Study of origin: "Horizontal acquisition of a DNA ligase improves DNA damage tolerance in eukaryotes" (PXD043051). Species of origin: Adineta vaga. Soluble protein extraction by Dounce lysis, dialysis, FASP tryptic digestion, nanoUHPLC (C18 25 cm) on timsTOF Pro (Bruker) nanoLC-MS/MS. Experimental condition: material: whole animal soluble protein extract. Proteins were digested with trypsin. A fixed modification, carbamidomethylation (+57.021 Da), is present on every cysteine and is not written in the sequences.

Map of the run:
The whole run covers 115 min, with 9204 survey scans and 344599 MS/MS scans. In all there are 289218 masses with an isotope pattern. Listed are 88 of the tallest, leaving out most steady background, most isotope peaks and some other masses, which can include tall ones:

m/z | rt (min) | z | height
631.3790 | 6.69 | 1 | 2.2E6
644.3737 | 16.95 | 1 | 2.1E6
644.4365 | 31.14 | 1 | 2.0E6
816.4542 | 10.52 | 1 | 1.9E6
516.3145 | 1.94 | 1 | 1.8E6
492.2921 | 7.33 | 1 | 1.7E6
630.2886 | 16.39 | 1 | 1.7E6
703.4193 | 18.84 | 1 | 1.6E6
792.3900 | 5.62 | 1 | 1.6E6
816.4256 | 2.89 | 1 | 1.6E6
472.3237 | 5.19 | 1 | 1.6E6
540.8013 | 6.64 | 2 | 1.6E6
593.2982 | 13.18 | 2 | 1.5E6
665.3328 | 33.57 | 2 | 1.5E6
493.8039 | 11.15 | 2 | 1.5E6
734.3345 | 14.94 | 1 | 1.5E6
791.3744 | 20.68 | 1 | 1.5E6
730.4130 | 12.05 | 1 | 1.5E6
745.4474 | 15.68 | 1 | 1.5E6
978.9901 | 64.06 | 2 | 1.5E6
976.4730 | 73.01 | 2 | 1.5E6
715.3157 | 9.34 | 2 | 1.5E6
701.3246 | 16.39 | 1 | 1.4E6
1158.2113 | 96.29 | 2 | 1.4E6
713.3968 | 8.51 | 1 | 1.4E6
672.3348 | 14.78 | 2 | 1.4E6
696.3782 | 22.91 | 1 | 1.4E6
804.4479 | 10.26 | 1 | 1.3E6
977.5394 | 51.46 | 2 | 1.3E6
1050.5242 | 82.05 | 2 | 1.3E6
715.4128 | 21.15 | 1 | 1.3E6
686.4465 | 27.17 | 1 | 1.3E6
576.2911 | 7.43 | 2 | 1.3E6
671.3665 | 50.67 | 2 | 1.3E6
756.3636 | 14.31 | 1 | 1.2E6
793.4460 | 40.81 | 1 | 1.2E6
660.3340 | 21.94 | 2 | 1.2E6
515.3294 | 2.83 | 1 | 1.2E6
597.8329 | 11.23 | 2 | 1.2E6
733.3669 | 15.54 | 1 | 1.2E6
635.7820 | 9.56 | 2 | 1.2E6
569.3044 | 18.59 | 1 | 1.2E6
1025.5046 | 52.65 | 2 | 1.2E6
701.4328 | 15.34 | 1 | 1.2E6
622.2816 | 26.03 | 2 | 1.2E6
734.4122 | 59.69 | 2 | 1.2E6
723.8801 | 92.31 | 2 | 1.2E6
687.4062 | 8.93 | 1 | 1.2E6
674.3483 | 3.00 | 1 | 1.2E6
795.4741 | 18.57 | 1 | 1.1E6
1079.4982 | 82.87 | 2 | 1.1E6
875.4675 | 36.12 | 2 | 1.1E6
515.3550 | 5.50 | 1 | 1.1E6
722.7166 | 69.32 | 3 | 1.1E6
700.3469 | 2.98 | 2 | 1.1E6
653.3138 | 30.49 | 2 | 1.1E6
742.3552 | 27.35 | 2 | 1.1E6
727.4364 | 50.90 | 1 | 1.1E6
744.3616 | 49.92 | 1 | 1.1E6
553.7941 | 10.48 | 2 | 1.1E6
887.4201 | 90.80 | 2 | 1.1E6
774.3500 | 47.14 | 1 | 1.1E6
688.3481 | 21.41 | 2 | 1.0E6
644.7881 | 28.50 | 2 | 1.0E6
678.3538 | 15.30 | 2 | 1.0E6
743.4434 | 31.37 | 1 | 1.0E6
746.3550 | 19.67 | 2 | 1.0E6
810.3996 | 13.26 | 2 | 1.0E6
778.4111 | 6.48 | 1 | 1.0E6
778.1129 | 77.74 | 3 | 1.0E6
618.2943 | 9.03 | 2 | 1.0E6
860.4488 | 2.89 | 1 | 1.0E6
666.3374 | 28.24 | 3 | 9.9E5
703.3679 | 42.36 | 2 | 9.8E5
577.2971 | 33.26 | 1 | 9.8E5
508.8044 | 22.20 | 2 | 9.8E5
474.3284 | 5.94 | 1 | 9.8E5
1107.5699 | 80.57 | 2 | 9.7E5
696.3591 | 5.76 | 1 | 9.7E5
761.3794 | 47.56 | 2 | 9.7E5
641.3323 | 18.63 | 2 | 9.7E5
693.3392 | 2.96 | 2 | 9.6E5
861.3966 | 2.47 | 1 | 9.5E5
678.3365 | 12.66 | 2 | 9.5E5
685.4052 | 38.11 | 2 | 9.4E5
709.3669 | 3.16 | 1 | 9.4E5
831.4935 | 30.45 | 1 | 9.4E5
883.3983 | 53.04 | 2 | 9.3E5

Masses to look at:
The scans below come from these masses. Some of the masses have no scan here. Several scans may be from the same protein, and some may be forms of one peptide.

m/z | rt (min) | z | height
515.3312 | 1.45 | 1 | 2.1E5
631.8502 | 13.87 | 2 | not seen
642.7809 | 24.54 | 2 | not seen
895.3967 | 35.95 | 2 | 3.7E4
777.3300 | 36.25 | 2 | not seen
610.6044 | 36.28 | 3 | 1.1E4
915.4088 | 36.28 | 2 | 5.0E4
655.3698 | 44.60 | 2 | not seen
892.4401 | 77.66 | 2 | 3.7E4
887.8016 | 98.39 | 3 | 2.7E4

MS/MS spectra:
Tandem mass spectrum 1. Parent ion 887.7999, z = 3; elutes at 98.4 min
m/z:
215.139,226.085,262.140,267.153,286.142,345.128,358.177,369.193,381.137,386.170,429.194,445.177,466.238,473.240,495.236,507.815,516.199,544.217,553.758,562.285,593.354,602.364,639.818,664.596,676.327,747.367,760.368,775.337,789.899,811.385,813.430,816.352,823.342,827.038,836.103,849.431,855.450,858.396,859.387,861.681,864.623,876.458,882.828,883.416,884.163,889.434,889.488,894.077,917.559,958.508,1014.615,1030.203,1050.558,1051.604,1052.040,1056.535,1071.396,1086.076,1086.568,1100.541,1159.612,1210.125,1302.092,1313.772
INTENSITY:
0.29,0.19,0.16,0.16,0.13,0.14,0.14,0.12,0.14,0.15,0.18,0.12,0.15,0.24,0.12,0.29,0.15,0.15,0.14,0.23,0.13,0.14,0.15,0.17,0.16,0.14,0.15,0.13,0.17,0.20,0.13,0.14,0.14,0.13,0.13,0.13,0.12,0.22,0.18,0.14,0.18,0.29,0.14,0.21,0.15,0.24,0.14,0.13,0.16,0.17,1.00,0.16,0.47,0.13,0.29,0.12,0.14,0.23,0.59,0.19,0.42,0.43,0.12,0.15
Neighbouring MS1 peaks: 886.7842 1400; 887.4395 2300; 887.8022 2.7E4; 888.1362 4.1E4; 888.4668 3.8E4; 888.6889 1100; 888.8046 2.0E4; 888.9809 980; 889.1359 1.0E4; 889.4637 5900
Ions assigned: none
Candidates, best first: no reliable match

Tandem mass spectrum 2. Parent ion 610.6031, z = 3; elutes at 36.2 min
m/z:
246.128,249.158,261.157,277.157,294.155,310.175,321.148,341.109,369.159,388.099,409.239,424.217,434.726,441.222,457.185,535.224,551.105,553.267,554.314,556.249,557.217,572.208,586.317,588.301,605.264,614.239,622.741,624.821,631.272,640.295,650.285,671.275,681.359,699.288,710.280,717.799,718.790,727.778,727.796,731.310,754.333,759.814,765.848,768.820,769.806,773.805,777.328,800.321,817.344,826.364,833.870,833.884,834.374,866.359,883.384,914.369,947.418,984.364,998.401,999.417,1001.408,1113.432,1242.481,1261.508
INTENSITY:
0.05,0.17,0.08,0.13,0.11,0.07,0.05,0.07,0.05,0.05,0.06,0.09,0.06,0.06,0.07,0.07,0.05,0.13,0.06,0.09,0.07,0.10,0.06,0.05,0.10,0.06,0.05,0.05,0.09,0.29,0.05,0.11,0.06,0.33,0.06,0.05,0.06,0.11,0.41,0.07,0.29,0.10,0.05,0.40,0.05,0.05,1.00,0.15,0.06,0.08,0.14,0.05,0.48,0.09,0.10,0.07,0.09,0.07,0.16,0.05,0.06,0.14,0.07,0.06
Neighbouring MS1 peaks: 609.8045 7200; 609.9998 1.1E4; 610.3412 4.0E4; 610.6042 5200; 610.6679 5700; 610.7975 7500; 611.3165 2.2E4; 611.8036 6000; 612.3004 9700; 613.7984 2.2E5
Ions assigned: [(310.175, "y2+"), (424.217, "y3+"), (553.267, "y4+"), (640.295, "y5+"), (754.333, "y6+"), (883.384, "y7+"), (998.401, "y8+"), (1113.432, "y9+"), (557.217, "y9++"), (699.288, "y11++"), (727.796, "y12++"), (777.328, "y13++"), (833.870, "y14++"), (556.249, "y14+++"), (277.157, "b2+"), (947.418, "b8+"), (369.159, "y6-NH3++"), (866.359, "y7-NH3+"), (1242.481, "y10-H2O+"), (718.790, "y12-H2O++"), (768.820, "y13-NH3++"), (249.158, "a2+"), (294.155, "int VGH"), (441.222, "int VGHF"), (457.185, "int GHFD")]
Candidates, best first:
1. YIVGHFDDENSENYK (99%)
From: a variant or close relative of Thioredoxin domain-containing protein (EDS130_LOCUS21348, A0A814QHJ9, Adineta ricciae)

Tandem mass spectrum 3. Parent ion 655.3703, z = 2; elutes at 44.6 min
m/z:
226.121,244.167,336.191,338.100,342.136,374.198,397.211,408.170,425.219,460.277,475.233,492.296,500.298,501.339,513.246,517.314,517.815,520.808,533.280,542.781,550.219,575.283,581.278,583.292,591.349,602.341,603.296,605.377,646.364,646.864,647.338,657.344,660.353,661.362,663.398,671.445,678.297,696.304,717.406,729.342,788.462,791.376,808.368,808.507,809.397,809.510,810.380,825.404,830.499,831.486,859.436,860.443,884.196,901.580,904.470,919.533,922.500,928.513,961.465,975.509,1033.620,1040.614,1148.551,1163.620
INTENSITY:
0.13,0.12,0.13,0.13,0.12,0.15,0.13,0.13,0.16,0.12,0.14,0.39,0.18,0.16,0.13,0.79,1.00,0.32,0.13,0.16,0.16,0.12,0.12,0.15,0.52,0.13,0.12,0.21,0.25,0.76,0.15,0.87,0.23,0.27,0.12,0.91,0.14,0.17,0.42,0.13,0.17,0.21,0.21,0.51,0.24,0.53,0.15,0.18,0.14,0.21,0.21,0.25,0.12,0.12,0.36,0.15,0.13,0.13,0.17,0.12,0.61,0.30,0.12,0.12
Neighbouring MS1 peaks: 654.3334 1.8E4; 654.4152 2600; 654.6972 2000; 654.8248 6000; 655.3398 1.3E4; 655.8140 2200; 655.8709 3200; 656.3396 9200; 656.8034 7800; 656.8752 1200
Ions assigned: [(501.339, "y5+"), (671.445, "y7+"), (808.507, "y8+"), (1033.620, "y10+"), (517.314, "y10++"), (696.304, "b6+"), (809.397, "b7+"), (1163.620, "b11+"), (919.533, "y9-NH3+"), (460.277, "y9-NH3++"), (678.297, "b6-H2O+"), (791.376, "b7-H2O+"), (904.470, "b8-H2O+"), (975.509, "b9-H2O+"), (646.364, "precursor-H2O++"), (646.864, "precursor-NH3++"), (533.280, "int PQHGL"), (517.815, "y10++ iso1"), (809.510, "y8+ iso1")]
Candidates, best first:
1. EFPQHGLIAIGK (99%)
From: Thioredoxin domain-containing protein (EDS130_LOCUS21348, A0A814QHJ9, Adineta ricciae)

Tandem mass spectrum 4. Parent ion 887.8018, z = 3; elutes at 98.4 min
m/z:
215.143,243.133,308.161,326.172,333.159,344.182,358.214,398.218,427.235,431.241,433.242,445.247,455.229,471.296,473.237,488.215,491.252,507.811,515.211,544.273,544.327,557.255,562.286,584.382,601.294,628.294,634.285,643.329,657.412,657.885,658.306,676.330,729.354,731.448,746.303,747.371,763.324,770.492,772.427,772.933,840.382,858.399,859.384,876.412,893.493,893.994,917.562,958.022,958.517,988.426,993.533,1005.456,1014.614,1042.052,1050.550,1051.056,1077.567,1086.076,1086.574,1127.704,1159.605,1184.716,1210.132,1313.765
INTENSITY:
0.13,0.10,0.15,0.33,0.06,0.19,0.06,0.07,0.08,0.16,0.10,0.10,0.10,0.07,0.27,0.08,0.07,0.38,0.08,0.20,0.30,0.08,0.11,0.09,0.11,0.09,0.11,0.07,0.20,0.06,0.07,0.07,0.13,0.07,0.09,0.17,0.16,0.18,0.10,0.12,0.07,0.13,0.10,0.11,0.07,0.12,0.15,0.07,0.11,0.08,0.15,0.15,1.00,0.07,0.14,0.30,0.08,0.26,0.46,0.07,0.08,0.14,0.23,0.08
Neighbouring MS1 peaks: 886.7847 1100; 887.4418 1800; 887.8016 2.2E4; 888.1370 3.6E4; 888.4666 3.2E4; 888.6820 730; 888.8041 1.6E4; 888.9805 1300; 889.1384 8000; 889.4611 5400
Ions assigned: none
Candidates, best first: no peptide assigned

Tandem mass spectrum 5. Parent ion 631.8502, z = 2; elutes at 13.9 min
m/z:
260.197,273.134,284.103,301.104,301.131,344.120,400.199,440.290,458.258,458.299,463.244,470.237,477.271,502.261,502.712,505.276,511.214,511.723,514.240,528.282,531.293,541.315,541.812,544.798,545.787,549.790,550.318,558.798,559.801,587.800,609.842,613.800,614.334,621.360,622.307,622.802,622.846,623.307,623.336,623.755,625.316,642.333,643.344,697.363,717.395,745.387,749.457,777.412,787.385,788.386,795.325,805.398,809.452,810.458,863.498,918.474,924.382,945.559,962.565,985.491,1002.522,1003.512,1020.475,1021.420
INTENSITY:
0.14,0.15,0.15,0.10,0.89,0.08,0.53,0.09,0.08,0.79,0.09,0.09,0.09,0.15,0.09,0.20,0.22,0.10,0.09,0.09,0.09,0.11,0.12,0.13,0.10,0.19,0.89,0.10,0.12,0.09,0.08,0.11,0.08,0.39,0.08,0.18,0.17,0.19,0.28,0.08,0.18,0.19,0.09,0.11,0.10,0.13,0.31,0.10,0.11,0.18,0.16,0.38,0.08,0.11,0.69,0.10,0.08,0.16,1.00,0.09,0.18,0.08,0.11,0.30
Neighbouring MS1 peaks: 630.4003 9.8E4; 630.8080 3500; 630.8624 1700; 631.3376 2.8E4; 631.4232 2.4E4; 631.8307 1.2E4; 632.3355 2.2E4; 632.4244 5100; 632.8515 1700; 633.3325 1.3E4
Ions assigned: [(260.197, "y2+"), (458.299, "y4+"), (621.360, "y5+"), (749.457, "y6+"), (863.498, "y7+"), (962.565, "y8+"), (550.318, "y9++"), (301.131, "b2+"), (400.199, "b3+"), (514.240, "b4+"), (642.333, "b5+"), (805.398, "b6+"), (1003.512, "b8+"), (502.261, "b8++"), (558.798, "b9++"), (440.290, "y4-H2O+"), (541.315, "y9-H2O++"), (541.812, "y9-NH3++"), (625.316, "b5-NH3+"), (787.385, "b6-H2O+"), (788.386, "b6-NH3+"), (985.491, "b8-H2O+"), (549.790, "b9-H2O++"), (273.134, "a2+"), (622.846, "precursor-H2O++"), (623.336, "precursor-NH3++"), (505.276, "int VNKY")]
Candidates, best first:
1. YHVNKYPTLK (99%)
From: Thioredoxin domain-containing protein (EDS130_LOCUS21348, A0A814QHJ9, Adineta ricciae)

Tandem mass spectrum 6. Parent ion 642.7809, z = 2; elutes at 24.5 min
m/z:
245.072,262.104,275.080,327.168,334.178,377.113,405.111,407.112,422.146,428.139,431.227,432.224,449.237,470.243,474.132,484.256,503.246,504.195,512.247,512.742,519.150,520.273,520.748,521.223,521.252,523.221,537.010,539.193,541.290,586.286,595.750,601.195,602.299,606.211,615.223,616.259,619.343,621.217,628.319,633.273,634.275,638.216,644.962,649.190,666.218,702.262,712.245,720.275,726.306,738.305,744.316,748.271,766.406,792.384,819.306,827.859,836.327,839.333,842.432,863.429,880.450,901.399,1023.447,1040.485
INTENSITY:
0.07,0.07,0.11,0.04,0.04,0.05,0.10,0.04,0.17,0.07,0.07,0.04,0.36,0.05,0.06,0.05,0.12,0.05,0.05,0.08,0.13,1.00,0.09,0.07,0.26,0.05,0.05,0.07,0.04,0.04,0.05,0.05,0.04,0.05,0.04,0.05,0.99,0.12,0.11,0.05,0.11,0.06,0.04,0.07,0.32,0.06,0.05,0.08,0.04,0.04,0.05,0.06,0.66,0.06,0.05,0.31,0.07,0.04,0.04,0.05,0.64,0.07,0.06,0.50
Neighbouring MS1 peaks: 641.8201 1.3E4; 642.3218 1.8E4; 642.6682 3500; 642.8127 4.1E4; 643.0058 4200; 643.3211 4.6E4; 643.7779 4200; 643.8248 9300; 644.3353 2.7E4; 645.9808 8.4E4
Ions assigned: [(449.237, "y4+"), (520.273, "y5+"), (619.343, "y6+"), (766.406, "y7+"), (880.450, "y8+"), (1040.485, "y9+"), (520.748, "y9++"), (245.072, "b2+"), (405.111, "b3+"), (519.150, "b4+"), (666.218, "b5+"), (836.327, "b7+"), (431.227, "y4-H2O+"), (503.246, "y5-NH3+"), (863.429, "y8-NH3+"), (432.224, "y8-NH3++"), (1023.447, "y9-NH3+"), (649.190, "b5-NH3+"), (748.271, "b6-NH3+"), (819.306, "b7-NH3+"), (377.113, "a3+"), (634.275, "precursor-NH3++"), (275.080, "int CN")]
Candidates, best first:
1. DECNFVASTNK (99%)
From: Thioredoxin domain-containing protein (EDS130_LOCUS21348, A0A814QHJ9, Adineta ricciae)

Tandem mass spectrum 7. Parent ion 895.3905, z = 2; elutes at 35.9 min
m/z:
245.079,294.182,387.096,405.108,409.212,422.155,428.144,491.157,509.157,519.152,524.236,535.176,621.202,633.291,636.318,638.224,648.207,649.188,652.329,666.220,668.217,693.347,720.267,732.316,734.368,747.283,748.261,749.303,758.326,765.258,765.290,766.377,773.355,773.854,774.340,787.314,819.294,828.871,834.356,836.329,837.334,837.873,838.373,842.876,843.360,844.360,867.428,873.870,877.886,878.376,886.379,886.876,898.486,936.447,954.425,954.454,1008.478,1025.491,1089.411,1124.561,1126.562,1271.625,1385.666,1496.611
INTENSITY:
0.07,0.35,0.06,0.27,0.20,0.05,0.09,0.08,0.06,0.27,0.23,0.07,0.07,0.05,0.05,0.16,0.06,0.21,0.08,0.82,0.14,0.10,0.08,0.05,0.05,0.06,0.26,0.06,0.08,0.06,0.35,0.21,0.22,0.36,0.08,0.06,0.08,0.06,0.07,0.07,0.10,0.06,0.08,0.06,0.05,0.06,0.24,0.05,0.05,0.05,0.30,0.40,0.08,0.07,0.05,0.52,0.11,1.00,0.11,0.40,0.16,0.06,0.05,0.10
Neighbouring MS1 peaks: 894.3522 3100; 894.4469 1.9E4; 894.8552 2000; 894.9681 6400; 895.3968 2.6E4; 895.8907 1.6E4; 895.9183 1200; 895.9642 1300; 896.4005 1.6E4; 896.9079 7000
Against scan 6, the neutral mass is about 505.22 Da heavier. The peaks in common include that scan's b2+, b3+, b4+, b5+ and b7+. Moved by the same mass: scan 6's y4+ to 954.454 (y8+ here), y5+ to 1025.491 (y9+ here), y6+ to 1124.561 (y10+ here), y7+ to 1271.625 (y11+ here), y8+ to 1385.666 (y12+ here).
Ions assigned: [(294.182, "y2+"), (409.212, "y3+"), (524.236, "y4+"), (652.329, "y5+"), (766.377, "y6+"), (867.428, "y7+"), (954.454, "y8+"), (1025.491, "y9+"), (1124.561, "y10+"), (1271.625, "y11+"), (636.318, "y11++"), (1385.666, "y12+"), (693.347, "y12++"), (773.355, "y13++"), (837.873, "y14++"), (245.079, "b2+"), (405.108, "b3+"), (519.152, "b4+"), (666.220, "b5+"), (765.290, "b6+"), (836.329, "b7+"), (1496.611, "b13+"), (936.447, "y8-H2O+"), (1008.478, "y9-NH3+"), (828.871, "y14-H2O++"), (387.096, "b3-H2O+"), (648.207, "b5-H2O+"), (649.188, "b5-NH3+"), (747.283, "b6-H2O+"), (748.261, "b6-NH3+"), (819.294, "b7-NH3+"), (491.157, "a4+"), (638.224, "a5+"), (886.379, "precursor-H2O++"), (886.876, "precursor-NH3++"), (773.854, "y13++ iso1"), (838.373, "y14++ iso1")]
Candidates, best first:
1. DECNFVASTNKDDFK (99%)
From: Thioredoxin domain-containing protein (EDS130_LOCUS21348, A0A814QHJ9, Adineta ricciae)

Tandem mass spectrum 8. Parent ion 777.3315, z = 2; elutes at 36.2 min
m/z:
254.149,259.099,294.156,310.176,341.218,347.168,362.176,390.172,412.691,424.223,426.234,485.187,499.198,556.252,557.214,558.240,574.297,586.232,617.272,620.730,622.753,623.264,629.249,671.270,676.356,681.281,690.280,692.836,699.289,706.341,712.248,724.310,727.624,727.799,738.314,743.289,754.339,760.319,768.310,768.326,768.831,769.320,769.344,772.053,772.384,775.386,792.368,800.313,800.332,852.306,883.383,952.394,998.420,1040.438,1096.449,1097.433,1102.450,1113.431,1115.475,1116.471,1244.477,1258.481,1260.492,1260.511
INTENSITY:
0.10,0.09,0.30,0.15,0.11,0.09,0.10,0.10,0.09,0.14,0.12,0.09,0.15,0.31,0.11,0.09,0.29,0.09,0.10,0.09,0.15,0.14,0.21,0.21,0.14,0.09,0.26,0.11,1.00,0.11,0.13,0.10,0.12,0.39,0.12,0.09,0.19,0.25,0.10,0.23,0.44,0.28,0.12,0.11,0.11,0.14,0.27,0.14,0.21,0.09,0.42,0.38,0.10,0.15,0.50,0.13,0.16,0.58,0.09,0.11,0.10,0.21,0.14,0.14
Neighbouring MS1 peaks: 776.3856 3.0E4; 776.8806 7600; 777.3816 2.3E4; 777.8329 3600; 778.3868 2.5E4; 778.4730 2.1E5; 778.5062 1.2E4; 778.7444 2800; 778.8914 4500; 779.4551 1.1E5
Against scan 2, this peptide measures about 276.14 Da lighter. Shared peaks include that scan's y3+, y6+, y7+, y8+, y9+, y9++, y11++ and y12++. Shifted by that mass: scan 2's b8+ to 671.270 (b6+ here).
Ions assigned: [(310.176, "y2+"), (424.223, "y3+"), (754.339, "y6+"), (883.383, "y7+"), (998.420, "y8+"), (1113.431, "y9+"), (557.214, "y9++"), (1260.492, "y10+"), (699.289, "y11++"), (727.799, "y12++"), (294.156, "b3+"), (556.252, "b5+"), (671.270, "b6+"), (800.313, "b7+"), (1244.477, "b11+"), (622.753, "b11++"), (623.264, "y5-NH3+"), (690.280, "y11-H2O++"), (768.326, "precursor-H2O++")]
Candidates, best first:
1. VGHFDDENSENYK (99%)
From: Thioredoxin domain-containing protein (EDS130_LOCUS21348, A0A814QHJ9, Adineta ricciae)

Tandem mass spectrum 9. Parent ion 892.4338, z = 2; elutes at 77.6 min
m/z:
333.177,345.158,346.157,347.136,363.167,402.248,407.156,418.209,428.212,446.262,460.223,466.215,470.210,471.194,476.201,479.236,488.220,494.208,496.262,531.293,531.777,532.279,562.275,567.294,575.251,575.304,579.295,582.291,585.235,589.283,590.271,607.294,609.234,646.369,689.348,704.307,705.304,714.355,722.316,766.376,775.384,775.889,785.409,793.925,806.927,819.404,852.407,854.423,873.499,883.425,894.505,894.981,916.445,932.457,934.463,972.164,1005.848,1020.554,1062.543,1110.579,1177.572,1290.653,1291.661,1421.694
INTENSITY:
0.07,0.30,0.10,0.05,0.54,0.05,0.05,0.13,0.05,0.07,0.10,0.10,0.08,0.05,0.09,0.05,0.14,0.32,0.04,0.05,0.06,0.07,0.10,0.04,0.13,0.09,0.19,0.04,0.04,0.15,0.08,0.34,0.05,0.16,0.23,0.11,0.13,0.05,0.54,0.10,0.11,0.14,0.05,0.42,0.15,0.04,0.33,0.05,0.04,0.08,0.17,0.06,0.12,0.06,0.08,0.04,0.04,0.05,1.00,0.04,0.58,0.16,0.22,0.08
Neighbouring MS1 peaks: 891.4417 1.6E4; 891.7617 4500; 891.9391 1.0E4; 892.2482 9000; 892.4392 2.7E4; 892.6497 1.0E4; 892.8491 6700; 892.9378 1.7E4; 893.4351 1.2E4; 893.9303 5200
Ions assigned: [(333.177, "y3+"), (446.262, "y4+"), (575.304, "y5+"), (689.348, "y6+"), (852.407, "y7+"), (1062.543, "y9+"), (531.777, "y9++"), (1177.572, "y10+"), (589.283, "y10++"), (1290.653, "y11+"), (1421.694, "y12+"), (775.384, "y13++"), (363.167, "b3+"), (494.208, "b4+"), (607.294, "b5+"), (722.316, "b6+"), (932.457, "b8+"), (766.376, "y13-H2O++"), (345.158, "b3-H2O+"), (476.201, "b4-H2O+"), (590.271, "b5-NH3+"), (704.307, "b6-H2O+"), (466.215, "a4+"), (579.295, "a5+"), (883.425, "precursor-H2O++"), (347.136, "int SQM"), (407.156, "int YNE"), (428.212, "int NELA"), (460.223, "int SQML"), (488.220, "int QMLD"), (532.279, "y9++ iso1"), (775.889, "y13++ iso1"), (1291.661, "y11+ iso1")]
Candidates, best first:
1. FSQMLDPIYNELADK (99%)
From: Thioredoxin domain-containing protein (EDS130_LOCUS21348, A0A814QHJ9, Adineta ricciae)

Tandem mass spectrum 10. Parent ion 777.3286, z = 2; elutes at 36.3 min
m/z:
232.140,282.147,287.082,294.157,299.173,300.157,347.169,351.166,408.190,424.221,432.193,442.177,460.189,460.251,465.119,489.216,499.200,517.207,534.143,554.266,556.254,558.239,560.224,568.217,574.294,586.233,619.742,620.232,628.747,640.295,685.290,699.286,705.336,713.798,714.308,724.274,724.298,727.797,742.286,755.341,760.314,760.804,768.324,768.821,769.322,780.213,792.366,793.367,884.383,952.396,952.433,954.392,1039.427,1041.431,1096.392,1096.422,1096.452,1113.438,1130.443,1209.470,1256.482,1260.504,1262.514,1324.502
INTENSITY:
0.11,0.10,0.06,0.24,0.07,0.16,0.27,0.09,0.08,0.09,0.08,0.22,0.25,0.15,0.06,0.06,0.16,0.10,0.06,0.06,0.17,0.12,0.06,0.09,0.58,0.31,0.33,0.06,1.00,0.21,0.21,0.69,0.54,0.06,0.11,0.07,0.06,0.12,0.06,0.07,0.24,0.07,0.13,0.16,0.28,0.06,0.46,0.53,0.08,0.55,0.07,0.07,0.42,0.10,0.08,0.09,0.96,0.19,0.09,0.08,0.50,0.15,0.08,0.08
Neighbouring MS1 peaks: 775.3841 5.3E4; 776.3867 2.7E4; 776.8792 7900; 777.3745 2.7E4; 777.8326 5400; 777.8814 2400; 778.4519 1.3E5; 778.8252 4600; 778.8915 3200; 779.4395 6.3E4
Same precursor as scan 8 and at about the same time. The peaks in common include scan 8's b3+, b5+, y3+, y9+, y10+, y11++ and y12++.
Ions assigned: [(424.221, "y3+"), (640.295, "y5+"), (1113.438, "y9+"), (1260.504, "y10+"), (699.286, "y11++"), (727.797, "y12++"), (294.157, "b3+"), (556.254, "b5+"), (1130.443, "b10+"), (768.324, "precursor-H2O++"), (768.821, "precursor-NH3++"), (769.322, "precursor-NH3++ iso1")]
Candidates, best first:
1. VGHFDDENSENYK (99%)
From: Thioredoxin domain-containing protein (EDS130_LOCUS21348, A0A814QHJ9, Adineta ricciae)

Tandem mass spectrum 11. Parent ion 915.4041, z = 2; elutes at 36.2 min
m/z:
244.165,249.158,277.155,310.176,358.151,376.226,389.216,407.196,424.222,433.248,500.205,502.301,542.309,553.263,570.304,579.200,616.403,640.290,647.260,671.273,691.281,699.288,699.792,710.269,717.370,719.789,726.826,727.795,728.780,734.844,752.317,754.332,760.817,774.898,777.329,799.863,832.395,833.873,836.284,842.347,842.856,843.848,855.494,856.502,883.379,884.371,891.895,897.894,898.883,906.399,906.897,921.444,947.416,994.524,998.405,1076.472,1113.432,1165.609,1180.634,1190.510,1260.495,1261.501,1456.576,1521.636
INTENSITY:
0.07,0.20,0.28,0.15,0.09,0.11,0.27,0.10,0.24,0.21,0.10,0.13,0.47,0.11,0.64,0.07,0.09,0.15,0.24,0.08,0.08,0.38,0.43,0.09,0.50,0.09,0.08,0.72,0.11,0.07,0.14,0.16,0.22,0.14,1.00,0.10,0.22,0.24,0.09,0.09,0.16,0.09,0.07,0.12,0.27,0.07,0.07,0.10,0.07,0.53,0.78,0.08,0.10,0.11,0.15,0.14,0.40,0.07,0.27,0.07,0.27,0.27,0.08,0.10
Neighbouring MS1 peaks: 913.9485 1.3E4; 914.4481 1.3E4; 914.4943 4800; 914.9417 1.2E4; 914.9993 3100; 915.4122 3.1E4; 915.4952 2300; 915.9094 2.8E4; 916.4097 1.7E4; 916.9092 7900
The same neutral mass as scan 2, in a different charge state and at about the same time. The peaks in common include that scan's y6+, y7+, y8+, y9+, y11++, y12++, y13++ and y14++.
Ions assigned: [(310.176, "y2+"), (424.222, "y3+"), (553.263, "y4+"), (640.290, "y5+"), (754.332, "y6+"), (883.379, "y7+"), (998.405, "y8+"), (1113.432, "y9+"), (1260.495, "y10+"), (699.288, "y11++"), (727.795, "y12++"), (777.329, "y13++"), (833.873, "y14++"), (277.155, "b2+"), (376.226, "b3+"), (433.248, "b4+"), (570.304, "b5+"), (717.370, "b6+"), (832.395, "b7+"), (947.416, "b8+"), (1076.472, "b9+"), (1190.510, "b10+"), (760.817, "b13++"), (842.347, "b14++"), (407.196, "y3-NH3+"), (752.317, "b13-NH3++"), (249.158, "a2+"), (542.309, "a5+"), (906.399, "precursor-H2O++"), (906.897, "precursor-NH3++"), (699.792, "y11++ iso1"), (842.856, "b14++ iso1"), (1261.501, "y10+ iso1")]
Candidates, best first:
1. YIVGHFDDENSENYK (99%)
From: a variant or close relative of Thioredoxin domain-containing protein (EDS130_LOCUS21348, A0A814QHJ9, Adineta ricciae)

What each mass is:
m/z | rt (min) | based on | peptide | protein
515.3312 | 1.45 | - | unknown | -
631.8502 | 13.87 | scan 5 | YHVNKYPTLK | Thioredoxin domain-containing protein (A0A814QHJ9)
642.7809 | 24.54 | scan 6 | DECNFVASTNK | Thioredoxin domain-containing protein (A0A814QHJ9)
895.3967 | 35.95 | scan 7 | DECNFVASTNKDDFK | Thioredoxin domain-containing protein (A0A814QHJ9)
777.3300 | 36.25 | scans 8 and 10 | VGHFDDENSENYK | Thioredoxin domain-containing protein (A0A814QHJ9)
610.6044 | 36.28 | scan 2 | YIVGHFDDENSENYK | a variant or close relative of Thioredoxin domain-containing protein (A0A814QHJ9)
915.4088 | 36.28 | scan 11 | YIVGHFDDENSENYK | a variant or close relative of Thioredoxin domain-containing protein (A0A814QHJ9)
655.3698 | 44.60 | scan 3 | EFPQHGLIAIGK | Thioredoxin domain-containing protein (A0A814QHJ9)
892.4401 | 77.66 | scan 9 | FSQMLDPIYNELADK | Thioredoxin domain-containing protein (A0A814QHJ9)
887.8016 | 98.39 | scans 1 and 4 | unknown | -

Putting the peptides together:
- Scans 2, 3, 5, 6, 7, 8, 9, 10 and 11: 7 peptides of Thioredoxin domain-containing protein (EDS130_LOCUS21348, A0A814QHJ9, Adineta ricciae) or of its close relatives.